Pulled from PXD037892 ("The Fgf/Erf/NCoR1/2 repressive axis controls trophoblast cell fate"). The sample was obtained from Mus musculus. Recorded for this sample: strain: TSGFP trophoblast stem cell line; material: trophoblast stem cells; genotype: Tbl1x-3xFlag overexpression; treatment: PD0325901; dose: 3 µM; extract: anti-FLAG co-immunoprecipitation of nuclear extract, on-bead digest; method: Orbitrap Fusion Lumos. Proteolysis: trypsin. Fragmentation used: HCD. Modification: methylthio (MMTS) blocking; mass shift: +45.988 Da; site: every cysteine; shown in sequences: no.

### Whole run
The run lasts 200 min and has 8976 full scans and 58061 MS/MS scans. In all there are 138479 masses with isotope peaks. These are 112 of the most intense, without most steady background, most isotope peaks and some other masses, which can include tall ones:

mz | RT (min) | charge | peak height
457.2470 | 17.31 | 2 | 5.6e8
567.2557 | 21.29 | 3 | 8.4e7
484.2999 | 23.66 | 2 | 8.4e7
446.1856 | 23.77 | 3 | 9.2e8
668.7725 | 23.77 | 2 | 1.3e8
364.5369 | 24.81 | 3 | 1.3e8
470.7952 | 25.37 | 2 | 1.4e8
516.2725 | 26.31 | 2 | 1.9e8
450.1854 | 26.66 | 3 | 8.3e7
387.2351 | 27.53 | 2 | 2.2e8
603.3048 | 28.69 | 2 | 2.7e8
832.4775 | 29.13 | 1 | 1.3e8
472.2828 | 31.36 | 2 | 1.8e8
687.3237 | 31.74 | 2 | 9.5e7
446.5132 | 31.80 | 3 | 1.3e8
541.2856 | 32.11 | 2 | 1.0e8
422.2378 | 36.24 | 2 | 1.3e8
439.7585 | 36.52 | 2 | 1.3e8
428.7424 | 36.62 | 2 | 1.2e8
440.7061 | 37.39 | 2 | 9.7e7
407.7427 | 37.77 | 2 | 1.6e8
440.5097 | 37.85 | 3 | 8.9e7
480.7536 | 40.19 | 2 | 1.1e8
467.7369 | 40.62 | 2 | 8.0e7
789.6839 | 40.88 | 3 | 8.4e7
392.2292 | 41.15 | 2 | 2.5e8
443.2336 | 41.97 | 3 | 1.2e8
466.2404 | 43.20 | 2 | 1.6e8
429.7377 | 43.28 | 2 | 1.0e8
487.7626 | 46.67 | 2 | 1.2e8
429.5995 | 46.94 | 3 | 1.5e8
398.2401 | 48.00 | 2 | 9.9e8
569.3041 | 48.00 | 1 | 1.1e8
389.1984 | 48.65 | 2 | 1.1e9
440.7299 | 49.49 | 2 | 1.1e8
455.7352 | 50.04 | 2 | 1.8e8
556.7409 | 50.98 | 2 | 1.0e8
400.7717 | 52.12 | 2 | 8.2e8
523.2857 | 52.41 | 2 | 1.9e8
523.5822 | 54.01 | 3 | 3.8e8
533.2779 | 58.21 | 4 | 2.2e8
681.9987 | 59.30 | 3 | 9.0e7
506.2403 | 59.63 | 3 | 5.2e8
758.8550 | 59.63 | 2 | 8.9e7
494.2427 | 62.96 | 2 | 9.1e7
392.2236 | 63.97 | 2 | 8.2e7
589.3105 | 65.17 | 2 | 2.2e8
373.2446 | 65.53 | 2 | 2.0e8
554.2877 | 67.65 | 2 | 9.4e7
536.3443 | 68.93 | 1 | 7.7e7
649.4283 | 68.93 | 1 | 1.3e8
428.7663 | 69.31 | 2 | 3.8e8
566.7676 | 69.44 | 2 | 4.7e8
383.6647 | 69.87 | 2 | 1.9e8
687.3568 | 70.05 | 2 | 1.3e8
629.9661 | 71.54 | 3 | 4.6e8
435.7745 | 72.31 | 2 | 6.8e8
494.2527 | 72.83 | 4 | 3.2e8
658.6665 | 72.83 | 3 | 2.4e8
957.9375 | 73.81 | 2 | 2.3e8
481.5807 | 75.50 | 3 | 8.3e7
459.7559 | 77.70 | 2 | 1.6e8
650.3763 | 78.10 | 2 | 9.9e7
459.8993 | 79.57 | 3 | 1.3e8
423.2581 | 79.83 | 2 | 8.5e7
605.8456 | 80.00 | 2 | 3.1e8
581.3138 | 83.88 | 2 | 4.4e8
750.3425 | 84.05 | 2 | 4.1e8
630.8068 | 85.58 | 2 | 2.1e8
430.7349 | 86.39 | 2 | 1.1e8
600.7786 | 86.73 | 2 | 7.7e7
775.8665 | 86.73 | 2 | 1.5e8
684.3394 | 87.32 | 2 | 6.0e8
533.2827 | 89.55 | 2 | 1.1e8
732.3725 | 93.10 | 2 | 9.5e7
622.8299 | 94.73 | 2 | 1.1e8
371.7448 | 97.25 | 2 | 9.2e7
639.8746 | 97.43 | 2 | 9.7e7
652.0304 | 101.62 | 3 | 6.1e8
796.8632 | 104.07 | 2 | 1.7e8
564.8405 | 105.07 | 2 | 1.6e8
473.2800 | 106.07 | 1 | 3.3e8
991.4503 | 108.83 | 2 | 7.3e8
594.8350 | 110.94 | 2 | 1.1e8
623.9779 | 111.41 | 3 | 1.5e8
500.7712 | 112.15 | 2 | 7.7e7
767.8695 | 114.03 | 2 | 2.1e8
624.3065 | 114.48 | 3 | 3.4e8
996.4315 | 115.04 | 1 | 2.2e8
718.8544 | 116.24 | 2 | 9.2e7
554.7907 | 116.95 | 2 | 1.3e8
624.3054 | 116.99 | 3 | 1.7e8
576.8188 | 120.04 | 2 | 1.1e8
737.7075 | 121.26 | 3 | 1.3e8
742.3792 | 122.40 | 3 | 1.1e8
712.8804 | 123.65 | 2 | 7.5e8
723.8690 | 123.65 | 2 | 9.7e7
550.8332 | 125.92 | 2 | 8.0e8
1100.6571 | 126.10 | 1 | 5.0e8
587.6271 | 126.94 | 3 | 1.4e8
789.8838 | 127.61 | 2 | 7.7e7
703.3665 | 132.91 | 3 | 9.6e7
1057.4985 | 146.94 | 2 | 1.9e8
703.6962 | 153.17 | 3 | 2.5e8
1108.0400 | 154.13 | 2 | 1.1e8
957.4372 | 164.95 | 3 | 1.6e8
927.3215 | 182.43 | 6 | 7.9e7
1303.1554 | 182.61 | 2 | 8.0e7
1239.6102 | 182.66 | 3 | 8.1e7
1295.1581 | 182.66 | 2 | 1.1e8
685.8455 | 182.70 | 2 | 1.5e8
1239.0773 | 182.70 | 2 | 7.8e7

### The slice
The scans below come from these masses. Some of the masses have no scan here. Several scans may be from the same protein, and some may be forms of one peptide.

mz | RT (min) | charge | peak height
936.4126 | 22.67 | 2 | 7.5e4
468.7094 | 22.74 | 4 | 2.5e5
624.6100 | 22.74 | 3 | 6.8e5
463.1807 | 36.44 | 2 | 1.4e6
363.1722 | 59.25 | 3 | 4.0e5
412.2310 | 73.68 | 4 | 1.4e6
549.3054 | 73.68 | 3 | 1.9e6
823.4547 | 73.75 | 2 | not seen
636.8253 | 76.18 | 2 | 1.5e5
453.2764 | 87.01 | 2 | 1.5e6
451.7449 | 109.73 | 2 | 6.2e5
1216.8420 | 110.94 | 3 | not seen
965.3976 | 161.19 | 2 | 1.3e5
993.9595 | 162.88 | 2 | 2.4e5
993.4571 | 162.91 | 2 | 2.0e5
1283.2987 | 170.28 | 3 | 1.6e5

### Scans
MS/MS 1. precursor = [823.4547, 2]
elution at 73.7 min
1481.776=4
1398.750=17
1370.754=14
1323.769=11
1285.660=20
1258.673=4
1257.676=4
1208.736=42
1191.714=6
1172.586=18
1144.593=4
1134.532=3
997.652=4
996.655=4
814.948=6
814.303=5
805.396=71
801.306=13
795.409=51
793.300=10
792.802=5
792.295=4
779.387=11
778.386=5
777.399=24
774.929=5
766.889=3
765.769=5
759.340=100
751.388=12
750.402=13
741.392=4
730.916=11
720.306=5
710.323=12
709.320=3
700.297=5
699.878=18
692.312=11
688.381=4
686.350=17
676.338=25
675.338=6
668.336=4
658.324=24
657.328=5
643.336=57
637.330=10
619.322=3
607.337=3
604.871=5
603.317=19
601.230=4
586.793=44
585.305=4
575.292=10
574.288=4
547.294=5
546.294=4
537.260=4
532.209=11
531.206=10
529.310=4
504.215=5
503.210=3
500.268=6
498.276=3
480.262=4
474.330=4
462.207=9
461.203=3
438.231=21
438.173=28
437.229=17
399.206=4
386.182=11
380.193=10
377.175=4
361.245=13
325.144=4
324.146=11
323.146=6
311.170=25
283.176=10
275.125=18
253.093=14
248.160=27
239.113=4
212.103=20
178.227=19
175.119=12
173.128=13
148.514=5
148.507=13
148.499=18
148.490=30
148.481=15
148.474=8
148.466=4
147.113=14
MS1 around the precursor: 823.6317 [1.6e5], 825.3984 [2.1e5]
Leading candidate: GQHDPDRPIGVLLTK (confidence 99%)
Ions assigned: 147.113 y(1) | 248.160 y(2) | 323.146 b(3) | 361.245 y(3) | 438.173 b(4) | 474.330 y(4) | 537.260 b(10) 2+ | 586.793 b(11) 2+ | 604.871 y(11) 2+ | 643.336 b(12) 2+ | 699.878 b(13) 2+ | 730.916 y(13) 2+ | 741.392 b(14)-H2O 2+ | 750.402 b(14) 2+ | 814.948 precursor-NH3 2+ | 996.655 y(9) | 997.652 y(9) isotope | 1144.593 a(11) | 1172.586 b(11) | 1191.714 y(11)-NH3 | 1208.736 y(11) | 1257.676 a(12) | 1258.673 a(12) isotope | 1285.660 b(12) | 1323.769 y(12) | 1370.754 a(13) | 1398.750 b(13) | 1481.776 b(14)-H2O

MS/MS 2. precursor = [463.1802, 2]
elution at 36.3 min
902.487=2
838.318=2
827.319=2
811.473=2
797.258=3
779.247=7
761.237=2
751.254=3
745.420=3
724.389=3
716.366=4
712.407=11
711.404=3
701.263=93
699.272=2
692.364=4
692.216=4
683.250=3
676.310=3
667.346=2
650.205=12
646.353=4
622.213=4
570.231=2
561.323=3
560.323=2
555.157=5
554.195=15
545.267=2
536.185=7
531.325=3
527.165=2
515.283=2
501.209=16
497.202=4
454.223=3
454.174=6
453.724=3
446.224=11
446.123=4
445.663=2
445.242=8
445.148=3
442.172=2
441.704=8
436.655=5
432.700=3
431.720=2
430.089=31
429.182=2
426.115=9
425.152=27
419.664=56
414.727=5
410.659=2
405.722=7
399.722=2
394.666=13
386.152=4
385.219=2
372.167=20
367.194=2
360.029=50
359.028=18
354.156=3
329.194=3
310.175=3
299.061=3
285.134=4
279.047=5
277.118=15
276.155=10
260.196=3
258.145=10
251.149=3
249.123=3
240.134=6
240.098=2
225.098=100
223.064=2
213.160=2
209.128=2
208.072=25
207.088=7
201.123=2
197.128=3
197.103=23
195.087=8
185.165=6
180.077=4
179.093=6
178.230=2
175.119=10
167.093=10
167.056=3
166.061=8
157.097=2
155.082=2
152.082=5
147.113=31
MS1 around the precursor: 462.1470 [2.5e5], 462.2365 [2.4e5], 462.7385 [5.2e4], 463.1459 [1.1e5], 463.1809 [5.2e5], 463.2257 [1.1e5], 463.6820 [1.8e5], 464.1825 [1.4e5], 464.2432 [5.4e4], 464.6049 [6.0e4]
Leading candidate: SHFECEK (confidence 99%)
Ions assigned: 147.113 y(1) | 197.103 a(2) | 207.088 b(2)-H2O | 225.098 b(2) | 249.123 internal FE-CO | 258.145 y(2)-H2O | 276.155 y(2) | 277.118 internal FE | 279.047 internal EC | 285.134 internal HF | 354.156 b(3)-H2O | 372.167 b(3) | 410.659 y(6)-H2O 2+ | 419.664 y(6) 2+ | 425.152 y(3) | 426.115 internal FEC | 454.174 precursor-H2O 2+ | 501.209 b(4) | 536.185 y(4)-H2O | 554.195 y(4) | 555.157 internal FECE | 622.213 a(5) | 650.205 b(5) | 683.250 y(5)-H2O | 701.263 y(5) | 751.254 a(6) | 761.237 b(6)-H2O | 779.247 b(6) | 838.318 y(6)

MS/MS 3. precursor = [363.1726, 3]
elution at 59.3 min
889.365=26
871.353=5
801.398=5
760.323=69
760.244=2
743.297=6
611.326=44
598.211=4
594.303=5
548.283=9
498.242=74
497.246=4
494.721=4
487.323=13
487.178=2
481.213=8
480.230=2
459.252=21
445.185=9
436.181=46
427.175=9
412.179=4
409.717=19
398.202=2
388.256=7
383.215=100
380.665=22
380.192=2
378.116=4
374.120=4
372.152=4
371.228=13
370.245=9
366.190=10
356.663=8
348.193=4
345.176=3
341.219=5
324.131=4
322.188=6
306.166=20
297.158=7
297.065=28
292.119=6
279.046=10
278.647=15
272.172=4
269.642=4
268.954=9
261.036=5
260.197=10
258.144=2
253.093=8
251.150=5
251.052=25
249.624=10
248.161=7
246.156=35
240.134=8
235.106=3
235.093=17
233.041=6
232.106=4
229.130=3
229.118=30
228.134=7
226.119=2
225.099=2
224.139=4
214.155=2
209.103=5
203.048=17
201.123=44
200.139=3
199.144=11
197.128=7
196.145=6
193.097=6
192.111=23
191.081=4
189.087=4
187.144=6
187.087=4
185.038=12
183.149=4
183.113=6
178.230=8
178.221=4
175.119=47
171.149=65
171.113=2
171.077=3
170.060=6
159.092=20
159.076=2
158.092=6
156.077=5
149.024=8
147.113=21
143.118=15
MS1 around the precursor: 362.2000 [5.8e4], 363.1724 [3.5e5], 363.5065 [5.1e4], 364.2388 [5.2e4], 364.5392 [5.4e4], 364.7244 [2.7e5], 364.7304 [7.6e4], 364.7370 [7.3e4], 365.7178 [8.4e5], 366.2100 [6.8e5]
Leading candidate: VVECLDHAR (confidence 99%)
Ions assigned: 158.092 y(1)-NH3 | 171.149 a(2) | 175.119 y(1) | 192.111 y(3) 2+ | 199.144 b(2) | 201.123 internal VE-CO | 209.103 internal HA | 225.099 internal DH-CO | 229.118 internal VE | 229.130 y(2)-NH3 | 246.156 y(2) | 249.624 y(4) 2+ | 251.052 internal EC-CO | 253.093 internal DH | 261.036 internal EC-H2O | 279.046 internal EC | 297.158 y(5)-H2O 2+ | 306.166 y(5) 2+ | 324.131 internal DHA | 366.190 y(3)-NH3 | 372.152 y(6)-NH3 2+ | 378.116 internal VEC | 380.665 y(6) 2+ | 383.215 y(3) | 436.181 y(7)-H2O 2+ | 445.185 y(7) 2+ | 480.230 y(4)-H2O | 481.213 y(4)-NH3 | 494.721 y(8) 2+ | 498.242 y(4) | 594.303 y(5)-NH3 | 611.326 y(5) | 743.297 y(6)-NH3 | 760.323 y(6) | 871.353 y(7)-H2O | 889.365 y(7)

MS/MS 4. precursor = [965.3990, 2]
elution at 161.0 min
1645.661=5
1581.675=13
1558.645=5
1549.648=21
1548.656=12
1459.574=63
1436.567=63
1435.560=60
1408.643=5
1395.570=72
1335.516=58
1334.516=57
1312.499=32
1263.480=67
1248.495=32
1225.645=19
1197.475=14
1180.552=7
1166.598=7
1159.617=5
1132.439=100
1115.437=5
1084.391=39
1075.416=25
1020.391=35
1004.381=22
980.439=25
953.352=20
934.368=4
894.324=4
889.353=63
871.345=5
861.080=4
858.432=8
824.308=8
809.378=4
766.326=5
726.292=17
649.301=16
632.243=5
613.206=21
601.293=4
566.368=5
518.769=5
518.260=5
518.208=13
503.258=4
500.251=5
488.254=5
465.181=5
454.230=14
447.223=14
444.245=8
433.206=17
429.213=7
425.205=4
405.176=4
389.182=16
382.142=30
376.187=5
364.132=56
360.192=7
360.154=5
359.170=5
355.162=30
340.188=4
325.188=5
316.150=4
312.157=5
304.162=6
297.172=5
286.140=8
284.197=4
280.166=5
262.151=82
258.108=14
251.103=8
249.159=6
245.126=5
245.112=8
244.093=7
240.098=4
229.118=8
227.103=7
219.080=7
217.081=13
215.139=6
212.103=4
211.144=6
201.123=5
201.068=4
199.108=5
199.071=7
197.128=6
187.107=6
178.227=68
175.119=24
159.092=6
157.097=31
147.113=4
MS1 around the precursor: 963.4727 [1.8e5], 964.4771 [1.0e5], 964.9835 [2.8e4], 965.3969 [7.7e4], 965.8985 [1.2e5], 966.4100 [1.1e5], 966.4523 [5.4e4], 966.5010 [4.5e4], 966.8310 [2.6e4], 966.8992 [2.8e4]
Leading candidate: MSYLTAMGADYLSCDSR (confidence 99%)
Ions assigned: 175.119 y(1) | 197.128 internal LT-H2O | 201.068 b(2)-H2O | 201.123 internal LS | 215.139 internal LT | 219.080 b(2) | 244.093 internal GAD | 245.126 y(2)-NH3 | 251.103 internal SY | 262.151 y(2) | 359.170 y(3)-H2O | 360.154 y(3)-NH3 | 364.132 b(3)-H2O | 382.142 b(3) | 613.206 y(5) | 632.243 y(11) 2+ | 649.301 b(6)-H2O | 726.292 y(6) | 871.345 y(7)-H2O | 889.353 y(7) | 1004.381 y(8) | 1075.416 y(9) | 1132.439 y(10) | 1263.480 y(11) | 1334.516 y(12) | 1335.516 y(12) isotope | 1435.560 y(13) | 1436.567 y(13) isotope | 1548.656 y(14) | 1549.648 y(14) isotope
Probable co-eluting peptide: GVESVFDIMEM(ox)EDEER (2+), giving 157.097 b(2) | 286.140 b(3) | 304.162 y(2) | 433.206 y(3) | 824.308 y(6) | 953.352 y(7) | 1084.391 y(8) | 1197.475 y(9) | 1312.499 y(10) | 1459.574 y(11) | 1558.645 y(12) | 1645.661 y(13)

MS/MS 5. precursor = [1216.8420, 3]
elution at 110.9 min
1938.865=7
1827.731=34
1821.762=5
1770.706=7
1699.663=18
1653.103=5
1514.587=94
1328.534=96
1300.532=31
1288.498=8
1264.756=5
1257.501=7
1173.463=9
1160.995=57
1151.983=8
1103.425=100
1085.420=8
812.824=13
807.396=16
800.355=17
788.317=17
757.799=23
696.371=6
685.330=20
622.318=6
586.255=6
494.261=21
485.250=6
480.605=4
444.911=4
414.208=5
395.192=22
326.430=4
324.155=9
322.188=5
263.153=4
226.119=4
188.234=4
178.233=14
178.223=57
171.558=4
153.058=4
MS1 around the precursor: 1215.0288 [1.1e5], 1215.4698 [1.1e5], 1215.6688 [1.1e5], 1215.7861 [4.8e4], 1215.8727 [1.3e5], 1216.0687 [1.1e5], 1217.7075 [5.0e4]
Leading candidate: ARADGDSDAEDPGAPPEAVGAGQPEDEEDDAEYFR (confidence 90%)
Ions assigned: 226.119 internal QP | 322.188 y(2) | 324.155 internal PPE | 395.192 internal APPE | 414.208 b(4) | 485.250 y(3) | 494.261 internal PPEAV | 586.255 b(6) | 685.330 y(5) | 757.799 y(12) 2+ | 788.317 b(8) | 800.355 y(6) | 812.824 y(13)-H2O 2+ | 1085.420 b(11)-H2O | 1103.425 b(11) | 1151.983 y(21)-H2O 2+ | 1160.995 y(21) 2+ | 1173.463 y(9) | 1257.501 b(13) | 1288.498 y(10) | 1300.532 a(14) | 1328.534 b(14) | 1514.587 y(12) | 1699.663 y(14) | 1770.706 y(15) | 1827.731 y(16)

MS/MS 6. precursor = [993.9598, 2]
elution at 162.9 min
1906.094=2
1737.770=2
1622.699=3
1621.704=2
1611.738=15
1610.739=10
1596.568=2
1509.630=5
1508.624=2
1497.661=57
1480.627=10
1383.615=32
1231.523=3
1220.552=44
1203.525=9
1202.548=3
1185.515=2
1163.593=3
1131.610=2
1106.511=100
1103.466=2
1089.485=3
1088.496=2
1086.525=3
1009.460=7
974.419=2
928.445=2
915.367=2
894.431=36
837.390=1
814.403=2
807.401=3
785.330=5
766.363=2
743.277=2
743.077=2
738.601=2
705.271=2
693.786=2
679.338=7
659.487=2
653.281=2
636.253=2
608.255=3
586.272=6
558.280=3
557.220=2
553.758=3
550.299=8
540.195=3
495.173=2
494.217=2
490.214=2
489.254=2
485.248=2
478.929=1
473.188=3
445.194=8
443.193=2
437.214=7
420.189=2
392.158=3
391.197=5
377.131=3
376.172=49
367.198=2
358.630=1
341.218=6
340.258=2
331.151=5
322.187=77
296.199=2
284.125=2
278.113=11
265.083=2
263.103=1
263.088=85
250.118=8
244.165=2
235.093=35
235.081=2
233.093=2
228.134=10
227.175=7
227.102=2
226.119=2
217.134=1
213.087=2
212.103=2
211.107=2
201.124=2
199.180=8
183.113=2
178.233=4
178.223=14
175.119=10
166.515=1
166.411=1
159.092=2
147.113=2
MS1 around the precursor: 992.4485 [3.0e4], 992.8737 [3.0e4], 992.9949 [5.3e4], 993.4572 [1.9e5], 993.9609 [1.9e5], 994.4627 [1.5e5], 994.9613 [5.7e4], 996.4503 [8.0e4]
Leading candidate: CLLINYNPDSQELDFR selected as M+1 (confidence 99%)
Ions assigned: 175.119 y(1) | 199.180 internal LL-CO | 212.103 internal NP | 213.087 internal PD | 227.175 internal LL | 228.134 internal IN | 235.093 a(2) | 250.118 internal NY-CO | 263.088 b(2) | 263.103 internal DF | 278.113 internal NY | 322.187 y(2) | 340.258 internal LLI | 341.218 internal LIN | 376.172 b(3) | 391.197 internal INY | 392.158 internal NYN | 420.189 y(3)-NH3 | 437.214 y(3) | 489.254 b(4) | 550.299 y(4) | 553.758 y(9) 2+ | 557.220 internal PDSQE | 586.272 b(5)-NH3 | 679.338 y(5) | 766.363 b(6) | 807.401 y(6) | 894.431 y(7) | 1009.460 y(8) | 1088.496 y(9)-H2O | 1089.485 y(9)-NH3 | 1106.511 y(9) | 1202.548 y(10)-H2O | 1203.525 y(10)-NH3 | 1220.552 y(10) | 1383.615 y(11) | 1480.627 y(12)-NH3 | 1497.661 y(12) | 1610.739 y(13) | 1611.738 y(13) isotope

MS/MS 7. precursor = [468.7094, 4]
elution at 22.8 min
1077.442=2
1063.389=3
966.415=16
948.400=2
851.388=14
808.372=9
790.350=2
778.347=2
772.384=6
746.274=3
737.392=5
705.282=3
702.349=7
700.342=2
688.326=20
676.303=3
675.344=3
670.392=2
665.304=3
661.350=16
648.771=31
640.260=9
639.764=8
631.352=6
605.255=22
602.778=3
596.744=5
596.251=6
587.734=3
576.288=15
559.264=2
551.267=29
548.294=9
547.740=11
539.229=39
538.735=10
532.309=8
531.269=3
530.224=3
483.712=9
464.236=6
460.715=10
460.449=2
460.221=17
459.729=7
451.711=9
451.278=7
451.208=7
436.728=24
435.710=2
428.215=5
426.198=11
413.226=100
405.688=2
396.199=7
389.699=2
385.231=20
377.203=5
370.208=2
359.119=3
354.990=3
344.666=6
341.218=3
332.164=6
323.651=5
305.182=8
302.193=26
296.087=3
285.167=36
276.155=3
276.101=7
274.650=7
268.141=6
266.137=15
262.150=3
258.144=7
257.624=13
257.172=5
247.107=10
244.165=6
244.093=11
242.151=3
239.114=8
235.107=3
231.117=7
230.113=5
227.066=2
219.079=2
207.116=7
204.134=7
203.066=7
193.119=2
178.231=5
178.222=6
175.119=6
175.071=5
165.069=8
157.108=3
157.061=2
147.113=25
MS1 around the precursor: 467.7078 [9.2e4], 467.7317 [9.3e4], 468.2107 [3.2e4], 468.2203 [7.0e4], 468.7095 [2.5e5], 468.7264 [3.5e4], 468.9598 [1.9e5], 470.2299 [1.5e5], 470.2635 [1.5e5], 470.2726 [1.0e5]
Leading candidate: RQQYSDQDYHSSTEK (confidence 99%)
Ions assigned: 147.113 y(1) | 157.061 internal SS-H2O | 175.071 internal SS | 203.066 internal SD | 207.116 b(3) 2+ | 230.113 y(6) 3+ | 244.093 internal DQ | 257.172 a(2) | 258.144 y(2)-H2O | 268.141 b(2)-NH3 | 276.155 y(2) | 285.167 b(2) | 323.651 b(5)-NH3 2+ | 332.164 b(5) 2+ | 344.666 y(6) 2+ | 359.119 internal DQD | 377.203 y(3) | 385.231 a(3) | 396.199 b(3)-NH3 | 413.226 b(3) | 426.198 y(7) 2+ | 464.236 y(4) | 483.712 y(8) 2+ | 538.735 y(9)-H2O 2+ | 539.229 y(9)-NH3 2+ | 547.740 y(9) 2+ | 548.294 a(4) | 551.267 y(5) | 559.264 b(4)-NH3 | 576.288 b(4) | 596.251 y(10)-H2O 2+ | 596.744 y(10)-NH3 2+ | 605.255 y(10) 2+ | 639.764 y(11)-H2O 2+ | 640.260 y(11)-NH3 2+ | 648.771 y(11) 2+ | 688.326 y(6) | 778.347 b(6) | 851.388 y(7) | 948.400 y(8)-H2O | 966.415 y(8) | 1077.442 y(9)-NH3

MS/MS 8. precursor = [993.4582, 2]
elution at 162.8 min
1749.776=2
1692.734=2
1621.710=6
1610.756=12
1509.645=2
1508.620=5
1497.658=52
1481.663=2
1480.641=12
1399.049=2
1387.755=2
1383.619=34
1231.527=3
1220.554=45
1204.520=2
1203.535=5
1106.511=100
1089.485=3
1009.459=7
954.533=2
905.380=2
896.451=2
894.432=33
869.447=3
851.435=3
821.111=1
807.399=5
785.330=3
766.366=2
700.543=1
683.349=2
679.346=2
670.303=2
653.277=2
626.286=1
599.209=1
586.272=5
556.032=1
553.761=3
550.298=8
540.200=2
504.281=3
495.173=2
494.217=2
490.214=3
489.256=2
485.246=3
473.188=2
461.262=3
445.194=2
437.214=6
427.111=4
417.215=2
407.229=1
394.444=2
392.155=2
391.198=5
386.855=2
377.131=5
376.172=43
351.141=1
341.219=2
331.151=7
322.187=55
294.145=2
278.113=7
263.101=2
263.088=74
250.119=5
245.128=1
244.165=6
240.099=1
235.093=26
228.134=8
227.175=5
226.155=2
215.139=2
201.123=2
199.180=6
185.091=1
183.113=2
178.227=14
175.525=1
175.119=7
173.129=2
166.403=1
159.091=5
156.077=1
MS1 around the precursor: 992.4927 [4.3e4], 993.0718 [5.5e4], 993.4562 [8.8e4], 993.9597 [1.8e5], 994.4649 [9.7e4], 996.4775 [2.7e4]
Leading candidate: CLLINYNPDSQELDFR (confidence 99%)
Ions assigned: 175.119 y(1) | 199.180 internal LL-CO | 227.175 internal LL | 228.134 internal IN | 235.093 a(2) | 250.119 internal NY-CO | 263.088 b(2) | 263.101 internal DF | 278.113 internal NY | 322.187 y(2) | 341.219 internal LIN | 376.172 b(3) | 391.198 internal INY | 392.155 internal NYN | 437.214 y(3) | 461.262 a(4) | 489.256 b(4) | 504.281 internal LINY | 550.298 y(4) | 553.761 y(9) 2+ | 586.272 b(5)-NH3 | 670.303 internal PDSQEL | 679.346 y(5) | 766.366 b(6) | 807.399 y(6) | 894.432 y(7) | 1009.459 y(8) | 1089.485 y(9)-NH3 | 1106.511 y(9) | 1203.535 y(10)-NH3 | 1220.554 y(10) | 1383.619 y(11) | 1480.641 y(12)-NH3 | 1497.658 y(12) | 1610.756 y(13)

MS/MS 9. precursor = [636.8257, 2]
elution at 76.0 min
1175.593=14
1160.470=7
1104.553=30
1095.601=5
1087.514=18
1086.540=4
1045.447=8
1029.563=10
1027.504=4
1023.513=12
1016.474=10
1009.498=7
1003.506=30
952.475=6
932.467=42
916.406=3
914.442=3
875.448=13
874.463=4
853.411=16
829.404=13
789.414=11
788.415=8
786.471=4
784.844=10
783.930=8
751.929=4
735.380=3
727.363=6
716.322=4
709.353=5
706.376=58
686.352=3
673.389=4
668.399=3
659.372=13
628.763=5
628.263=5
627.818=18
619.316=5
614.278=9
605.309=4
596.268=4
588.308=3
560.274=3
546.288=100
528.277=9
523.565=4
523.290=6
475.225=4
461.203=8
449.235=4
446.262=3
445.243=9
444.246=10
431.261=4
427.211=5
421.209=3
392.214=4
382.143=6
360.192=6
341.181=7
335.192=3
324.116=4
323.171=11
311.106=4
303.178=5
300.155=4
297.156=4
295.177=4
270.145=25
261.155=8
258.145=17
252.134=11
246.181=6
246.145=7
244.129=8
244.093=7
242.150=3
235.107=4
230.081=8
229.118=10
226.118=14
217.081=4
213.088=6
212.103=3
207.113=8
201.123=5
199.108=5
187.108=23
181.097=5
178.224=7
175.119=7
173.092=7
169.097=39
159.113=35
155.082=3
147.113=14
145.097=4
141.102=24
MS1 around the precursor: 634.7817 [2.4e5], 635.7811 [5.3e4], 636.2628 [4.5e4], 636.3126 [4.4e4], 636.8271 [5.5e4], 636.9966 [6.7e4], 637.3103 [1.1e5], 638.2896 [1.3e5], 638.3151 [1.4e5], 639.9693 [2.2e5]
Leading candidate: PATAGSEIPGGSTK (confidence 99%)
Ions assigned: 141.102 a(2) | 145.097 internal AT-CO | 147.113 y(1) | 155.082 internal PG | 169.097 b(2) | 173.092 internal AT | 212.103 internal PGG | 217.081 internal SE | 226.118 internal ATA-H2O | 242.150 a(3) | 244.129 internal ATA | 252.134 b(3)-H2O | 270.145 b(3) | 323.171 b(4)-H2O | 335.192 y(3) | 341.181 b(4) | 392.214 y(4) | 449.235 y(5) | 528.277 y(6)-H2O | 546.288 y(6) | 596.268 b(7)-H2O | 614.278 b(7) | 627.818 precursor-H2O 2+ | 659.372 y(7) | 709.353 b(8)-H2O | 727.363 b(8) | 788.415 y(8) | 875.448 y(9) | 932.467 y(10) | 1003.506 y(11) | 1086.540 y(12)-H2O | 1104.553 y(12) | 1175.593 y(13)

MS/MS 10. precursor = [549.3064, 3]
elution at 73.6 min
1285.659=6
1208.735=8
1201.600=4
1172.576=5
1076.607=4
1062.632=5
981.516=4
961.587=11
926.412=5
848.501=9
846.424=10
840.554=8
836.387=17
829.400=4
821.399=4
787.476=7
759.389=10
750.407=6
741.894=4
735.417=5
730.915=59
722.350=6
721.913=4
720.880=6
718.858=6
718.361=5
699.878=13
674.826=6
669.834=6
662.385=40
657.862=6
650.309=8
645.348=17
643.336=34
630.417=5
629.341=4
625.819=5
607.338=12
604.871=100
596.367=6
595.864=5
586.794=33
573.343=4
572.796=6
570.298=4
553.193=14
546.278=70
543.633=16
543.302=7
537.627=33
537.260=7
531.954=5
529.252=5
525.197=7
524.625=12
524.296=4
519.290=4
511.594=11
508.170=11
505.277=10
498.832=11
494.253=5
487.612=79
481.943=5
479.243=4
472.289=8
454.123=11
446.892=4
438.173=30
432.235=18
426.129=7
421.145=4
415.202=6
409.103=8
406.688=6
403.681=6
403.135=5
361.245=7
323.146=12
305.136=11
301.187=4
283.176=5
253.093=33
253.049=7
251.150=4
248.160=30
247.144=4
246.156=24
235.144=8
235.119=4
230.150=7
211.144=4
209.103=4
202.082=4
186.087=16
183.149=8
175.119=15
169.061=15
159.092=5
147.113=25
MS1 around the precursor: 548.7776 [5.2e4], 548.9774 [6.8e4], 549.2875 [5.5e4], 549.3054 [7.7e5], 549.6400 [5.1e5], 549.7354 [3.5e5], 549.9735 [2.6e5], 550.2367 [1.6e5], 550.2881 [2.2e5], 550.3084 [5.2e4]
Same neutral mass as scan 1, at another charge and at about the same time. The peaks in common include scan 1's b(13) 2+, b(14) 2+, y(1), y(2), y(3), y(11), y(11) 2+ and y(13) 2+.
Leading candidate: GQHDPDRPIGVLLTK (confidence 99%)
Ions assigned: 147.113 y(1) | 169.061 b(2)-NH3 | 183.149 internal PI-CO | 186.087 b(2) | 211.144 internal PI | 230.150 y(2)-H2O | 248.160 y(2) | 253.093 internal HD | 305.136 b(3)-H2O | 323.146 b(3) | 361.245 y(3) | 403.681 b(7) 2+ | 421.145 b(4)-NH3 | 438.173 b(4) | 487.612 y(13) 3+ | 498.832 y(9) 2+ | 537.260 b(10) 2+ | 543.302 precursor-H2O 3+ | 543.633 precursor-NH3 3+ | 586.794 b(11) 2+ | 595.864 y(11)-H2O 2+ | 596.367 y(11)-H2O 2+ isotope | 604.871 y(11) 2+ | 630.417 y(6) | 643.336 b(12) 2+ | 662.385 y(12) 2+ | 699.878 b(13) 2+ | 721.913 y(13)-H2O 2+ | 730.915 y(13) 2+ | 741.894 b(14)-NH3 2+ | 750.407 b(14) 2+ | 840.554 y(8) | 1172.576 b(11) | 1208.735 y(11) | 1285.659 b(12)

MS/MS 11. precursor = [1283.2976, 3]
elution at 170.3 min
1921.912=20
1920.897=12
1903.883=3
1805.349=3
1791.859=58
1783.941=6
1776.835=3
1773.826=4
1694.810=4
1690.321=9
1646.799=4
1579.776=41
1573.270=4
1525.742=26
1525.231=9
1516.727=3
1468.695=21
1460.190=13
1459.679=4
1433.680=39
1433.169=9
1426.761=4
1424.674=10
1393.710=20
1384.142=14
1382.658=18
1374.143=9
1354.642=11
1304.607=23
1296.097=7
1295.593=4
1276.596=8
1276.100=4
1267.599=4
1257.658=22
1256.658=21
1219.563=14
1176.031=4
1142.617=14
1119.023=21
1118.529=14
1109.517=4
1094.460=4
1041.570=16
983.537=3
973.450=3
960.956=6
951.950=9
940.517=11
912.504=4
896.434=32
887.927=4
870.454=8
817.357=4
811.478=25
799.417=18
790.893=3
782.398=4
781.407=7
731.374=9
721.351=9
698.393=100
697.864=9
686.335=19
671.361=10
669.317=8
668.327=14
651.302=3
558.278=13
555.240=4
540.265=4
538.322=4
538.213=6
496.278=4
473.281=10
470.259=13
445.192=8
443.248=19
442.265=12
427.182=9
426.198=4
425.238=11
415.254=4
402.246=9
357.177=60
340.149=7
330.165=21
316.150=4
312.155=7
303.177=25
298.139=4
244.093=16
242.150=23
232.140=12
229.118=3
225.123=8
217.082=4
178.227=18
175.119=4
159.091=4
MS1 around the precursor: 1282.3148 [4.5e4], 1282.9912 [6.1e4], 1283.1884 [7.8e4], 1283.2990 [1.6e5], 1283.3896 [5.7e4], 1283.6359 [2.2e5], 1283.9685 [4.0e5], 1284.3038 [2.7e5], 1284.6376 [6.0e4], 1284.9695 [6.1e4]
Leading candidate: LQDISELLATGVGLSDSEVEPDGEHNTTELPQAVAGR (confidence 99%)
Ions assigned: 175.119 y(1) | 217.082 internal SE | 225.123 b(2)-NH3 | 229.118 internal DI | 232.140 y(2) | 242.150 b(2) | 244.093 internal QD | 298.139 internal DIS-H2O | 303.177 y(3) | 312.155 internal ISE-H2O | 316.150 internal DIS | 330.165 internal ISE | 340.149 b(3)-NH3 | 357.177 b(3) | 402.246 y(4) | 442.265 a(4) | 443.248 internal ISEL | 445.192 internal DISE | 470.259 b(4) | 473.281 y(5) | 540.265 b(5)-NH3 | 668.327 b(6)-H2O | 686.335 b(6) | 698.393 y(7) | 781.407 b(7)-H2O | 782.398 b(7)-NH3 | 799.417 b(7) | 811.478 y(8) | 887.927 y(17)-NH3 2+ | 896.434 y(17) 2+ | 912.504 b(8) | 940.517 y(9) | 951.950 y(18)-H2O 2+ | 960.956 y(18) 2+ | 983.537 b(9) | 1041.570 y(10) | 1109.517 y(21)-H2O 2+ | 1118.529 y(21) 2+ | 1119.023 y(21) 2+ isotope | 1142.617 y(11) | 1176.031 y(22) 2+ | 1219.563 y(23) 2+ | 1256.658 y(12) | 1257.658 y(12) isotope | 1267.599 y(24)-NH3 2+ | 1276.100 y(24) 2+ | 1276.596 y(24) 2+ isotope | 1295.593 y(25)-H2O 2+ | 1296.097 y(25)-NH3 2+ | 1304.607 y(25) 2+ | 1374.143 y(27)-NH3 2+ | 1382.658 y(27) 2+ | 1393.710 y(13) | 1424.674 y(28)-NH3 2+ | 1433.169 y(28) 2+ | 1459.679 y(29)-H2O 2+ | 1460.190 y(29)-NH3 2+ | 1468.695 y(29) 2+ | 1516.727 y(30)-NH3 2+ | 1525.231 y(30) 2+ | 1525.742 y(30) 2+ isotope | 1573.270 y(31)-NH3 2+ | 1579.776 y(15) | 1694.810 y(16) | 1791.859 y(17) | 1903.883 y(18)-NH3 | 1920.897 y(18) | 1921.912 y(18) isotope

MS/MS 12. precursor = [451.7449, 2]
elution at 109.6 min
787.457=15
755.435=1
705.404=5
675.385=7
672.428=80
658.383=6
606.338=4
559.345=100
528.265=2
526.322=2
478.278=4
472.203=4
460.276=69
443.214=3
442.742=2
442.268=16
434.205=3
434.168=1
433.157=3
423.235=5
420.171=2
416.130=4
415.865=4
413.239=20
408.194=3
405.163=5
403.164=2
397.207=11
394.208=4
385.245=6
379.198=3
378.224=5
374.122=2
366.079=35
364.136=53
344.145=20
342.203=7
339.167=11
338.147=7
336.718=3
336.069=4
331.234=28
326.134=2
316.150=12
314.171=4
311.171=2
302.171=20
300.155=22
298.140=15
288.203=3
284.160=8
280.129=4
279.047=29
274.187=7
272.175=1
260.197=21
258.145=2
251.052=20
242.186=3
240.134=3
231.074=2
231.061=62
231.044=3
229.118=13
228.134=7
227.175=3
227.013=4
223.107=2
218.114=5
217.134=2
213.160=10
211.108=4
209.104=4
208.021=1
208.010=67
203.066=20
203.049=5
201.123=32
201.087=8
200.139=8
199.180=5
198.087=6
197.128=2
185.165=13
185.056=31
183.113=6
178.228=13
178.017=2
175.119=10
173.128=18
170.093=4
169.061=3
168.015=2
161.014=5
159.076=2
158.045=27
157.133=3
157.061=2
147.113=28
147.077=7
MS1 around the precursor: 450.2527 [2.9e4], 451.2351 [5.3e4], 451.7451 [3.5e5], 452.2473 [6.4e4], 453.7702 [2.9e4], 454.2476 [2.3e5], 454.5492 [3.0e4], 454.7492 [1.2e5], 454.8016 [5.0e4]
Leading candidate: N(deam)DLVEALK (confidence 99%)
Ions assigned: 147.113 y(1) | 185.165 internal LV-CO | 201.087 internal EA | 201.123 internal DL-CO | 203.066 a(2) | 213.160 internal LV | 229.118 internal DL | 231.061 b(2) | 242.186 y(2)-H2O | 260.197 y(2) | 300.155 internal VEA | 314.171 internal EAL | 316.150 a(3) | 326.134 b(3)-H2O | 331.234 y(3) | 336.718 y(6) 2+ | 342.203 internal LVE | 344.145 b(3) | 413.239 internal LVEA | 442.268 y(4)-H2O | 442.742 precursor-H2O 2+ | 443.214 b(4) | 460.276 y(4) | 559.345 y(5) | 672.428 y(6) | 787.457 y(7)

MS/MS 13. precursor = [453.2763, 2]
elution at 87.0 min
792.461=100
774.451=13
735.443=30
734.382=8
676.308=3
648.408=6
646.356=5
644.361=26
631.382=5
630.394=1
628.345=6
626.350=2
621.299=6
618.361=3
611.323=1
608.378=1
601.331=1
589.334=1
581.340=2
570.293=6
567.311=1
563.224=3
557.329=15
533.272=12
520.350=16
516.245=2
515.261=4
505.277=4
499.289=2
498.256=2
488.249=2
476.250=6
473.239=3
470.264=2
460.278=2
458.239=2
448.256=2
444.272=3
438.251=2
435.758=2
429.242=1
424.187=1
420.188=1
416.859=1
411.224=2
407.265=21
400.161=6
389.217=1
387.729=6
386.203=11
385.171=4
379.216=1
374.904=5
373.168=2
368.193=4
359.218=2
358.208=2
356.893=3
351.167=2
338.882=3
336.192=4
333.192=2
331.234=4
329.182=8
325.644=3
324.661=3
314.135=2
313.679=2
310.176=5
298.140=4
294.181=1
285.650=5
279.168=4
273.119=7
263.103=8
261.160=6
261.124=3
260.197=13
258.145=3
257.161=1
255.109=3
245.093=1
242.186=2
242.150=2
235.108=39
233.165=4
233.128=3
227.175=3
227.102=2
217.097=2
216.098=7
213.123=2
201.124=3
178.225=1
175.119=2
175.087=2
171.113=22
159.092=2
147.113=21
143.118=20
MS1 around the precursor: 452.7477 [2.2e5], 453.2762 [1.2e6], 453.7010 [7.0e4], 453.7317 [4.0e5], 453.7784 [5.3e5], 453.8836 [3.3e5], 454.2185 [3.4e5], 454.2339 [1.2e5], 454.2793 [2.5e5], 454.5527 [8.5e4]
Leading candidate: LGSQIFIK (confidence 99%)
Ions assigned: 143.118 a(2) | 147.113 y(1) | 171.113 b(2) | 216.098 internal SQ | 233.165 internal IF-CO | 242.150 internal QI | 242.186 y(2)-H2O | 255.109 internal GSQ-H2O | 258.145 b(3) | 260.197 y(2) | 261.160 internal IF | 273.119 internal GSQ | 329.182 internal SQI | 358.208 a(4) | 359.218 y(6)-H2O 2+ | 368.193 b(4)-H2O | 386.203 b(4) | 387.729 y(7)-H2O 2+ | 389.217 internal QIF | 407.265 y(3) | 444.272 precursor-H2O 2+ | 476.250 internal SQIF | 499.289 b(5) | 520.350 y(4) | 618.361 a(6) | 628.345 b(6)-H2O | 631.382 y(5)-NH3 | 646.356 b(6) | 648.408 y(5) | 735.443 y(6) | 774.451 y(7)-H2O | 792.461 y(7)
Probable co-eluting peptide: DFSPEALK (2+), giving 263.103 b(2) | 331.234 y(3) | 460.278 y(4) | 557.329 y(5) | 644.361 y(6)

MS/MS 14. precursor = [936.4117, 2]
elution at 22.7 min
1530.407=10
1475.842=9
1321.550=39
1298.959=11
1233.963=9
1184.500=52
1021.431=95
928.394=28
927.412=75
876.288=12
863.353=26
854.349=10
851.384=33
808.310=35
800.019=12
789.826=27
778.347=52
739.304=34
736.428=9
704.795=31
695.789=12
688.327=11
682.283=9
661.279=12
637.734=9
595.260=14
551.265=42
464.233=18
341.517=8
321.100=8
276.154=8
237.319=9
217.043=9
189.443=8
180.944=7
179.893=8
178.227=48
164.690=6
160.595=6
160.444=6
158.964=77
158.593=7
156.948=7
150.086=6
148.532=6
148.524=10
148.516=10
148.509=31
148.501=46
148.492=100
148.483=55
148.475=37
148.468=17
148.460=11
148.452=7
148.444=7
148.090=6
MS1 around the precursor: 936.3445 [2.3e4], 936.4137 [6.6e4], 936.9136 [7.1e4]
Same neutral mass as scan 7, at another charge and at about the same time. The peaks in common include that scan's b(6), y(2), y(4), y(5), y(6) and y(7).
Leading candidate: RQQYSDQDYHSSTEK (confidence 99%)
Ions assigned: 276.154 y(2) | 464.233 y(4) | 551.265 y(5) | 661.279 b(10) 2+ | 688.327 y(6) | 695.789 b(11)-H2O 2+ | 704.795 b(11) 2+ | 739.304 b(12)-H2O 2+ | 778.347 b(6) | 789.826 b(13)-H2O 2+ | 851.384 y(7) | 854.349 b(14)-H2O 2+ | 863.353 b(14) 2+ | 927.412 precursor-H2O 2+ | 1021.431 b(8) | 1184.500 b(9) | 1321.550 b(10)

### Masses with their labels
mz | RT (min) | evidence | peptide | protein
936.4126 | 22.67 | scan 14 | RQQYSDQDYHSSTEK | Tjp2
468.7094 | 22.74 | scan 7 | RQQYSDQDYHSSTEK | Tjp2
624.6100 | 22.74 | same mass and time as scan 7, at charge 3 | RQQYSDQDYHSSTEK | Tjp2
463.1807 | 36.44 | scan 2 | SHFECEK | Tjp2
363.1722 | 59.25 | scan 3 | VVECLDHAR | Clk3
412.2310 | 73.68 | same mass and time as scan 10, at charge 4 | GQHDPDRPIGVLLTK | Tjp2
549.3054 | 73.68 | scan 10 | GQHDPDRPIGVLLTK | Tjp2
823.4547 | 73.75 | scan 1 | GQHDPDRPIGVLLTK | Tjp2
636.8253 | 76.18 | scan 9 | PATAGSEIPGGSTK | Tjp2
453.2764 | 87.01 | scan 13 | LGSQIFIK | Tjp2 (or a close relative)
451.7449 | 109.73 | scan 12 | N(deam)DLVEALK | Capzb (or a close relative)
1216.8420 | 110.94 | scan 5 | ARADGDSDAEDPGAPPEAVGAGQPEDEEDDAEYFR | Ppan
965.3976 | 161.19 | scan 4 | MSYLTAMGADYLSCDSR | Tjp2
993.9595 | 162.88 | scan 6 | CLLINYNPDSQELDFR selected as M+1 | Ppan
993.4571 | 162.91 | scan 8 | CLLINYNPDSQELDFR | Ppan
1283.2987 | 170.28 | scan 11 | LQDISELLATGVGLSDSEVEPDGEHNTTELPQAVAGR | Ppan

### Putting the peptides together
- Scans 1, 2, 4, 7, 9, 10, 13 and 14: 6 peptides of Tight junction protein 2 (Tjp2, Q9Z0U1). These scans cover residues 278-292, 303-310, 400-414, 591-597, 883-899 and 997-1010 of its 1167 residues. 1 of the peptides could also come from a close relative.
- Scans 5, 6, 8 and 11: 3 peptides of Suppressor of SWI4 1 homolog (Ppan, Q91YU8). These scans cover residues 180-195, 224-260 and 356-390 of its 470 residues.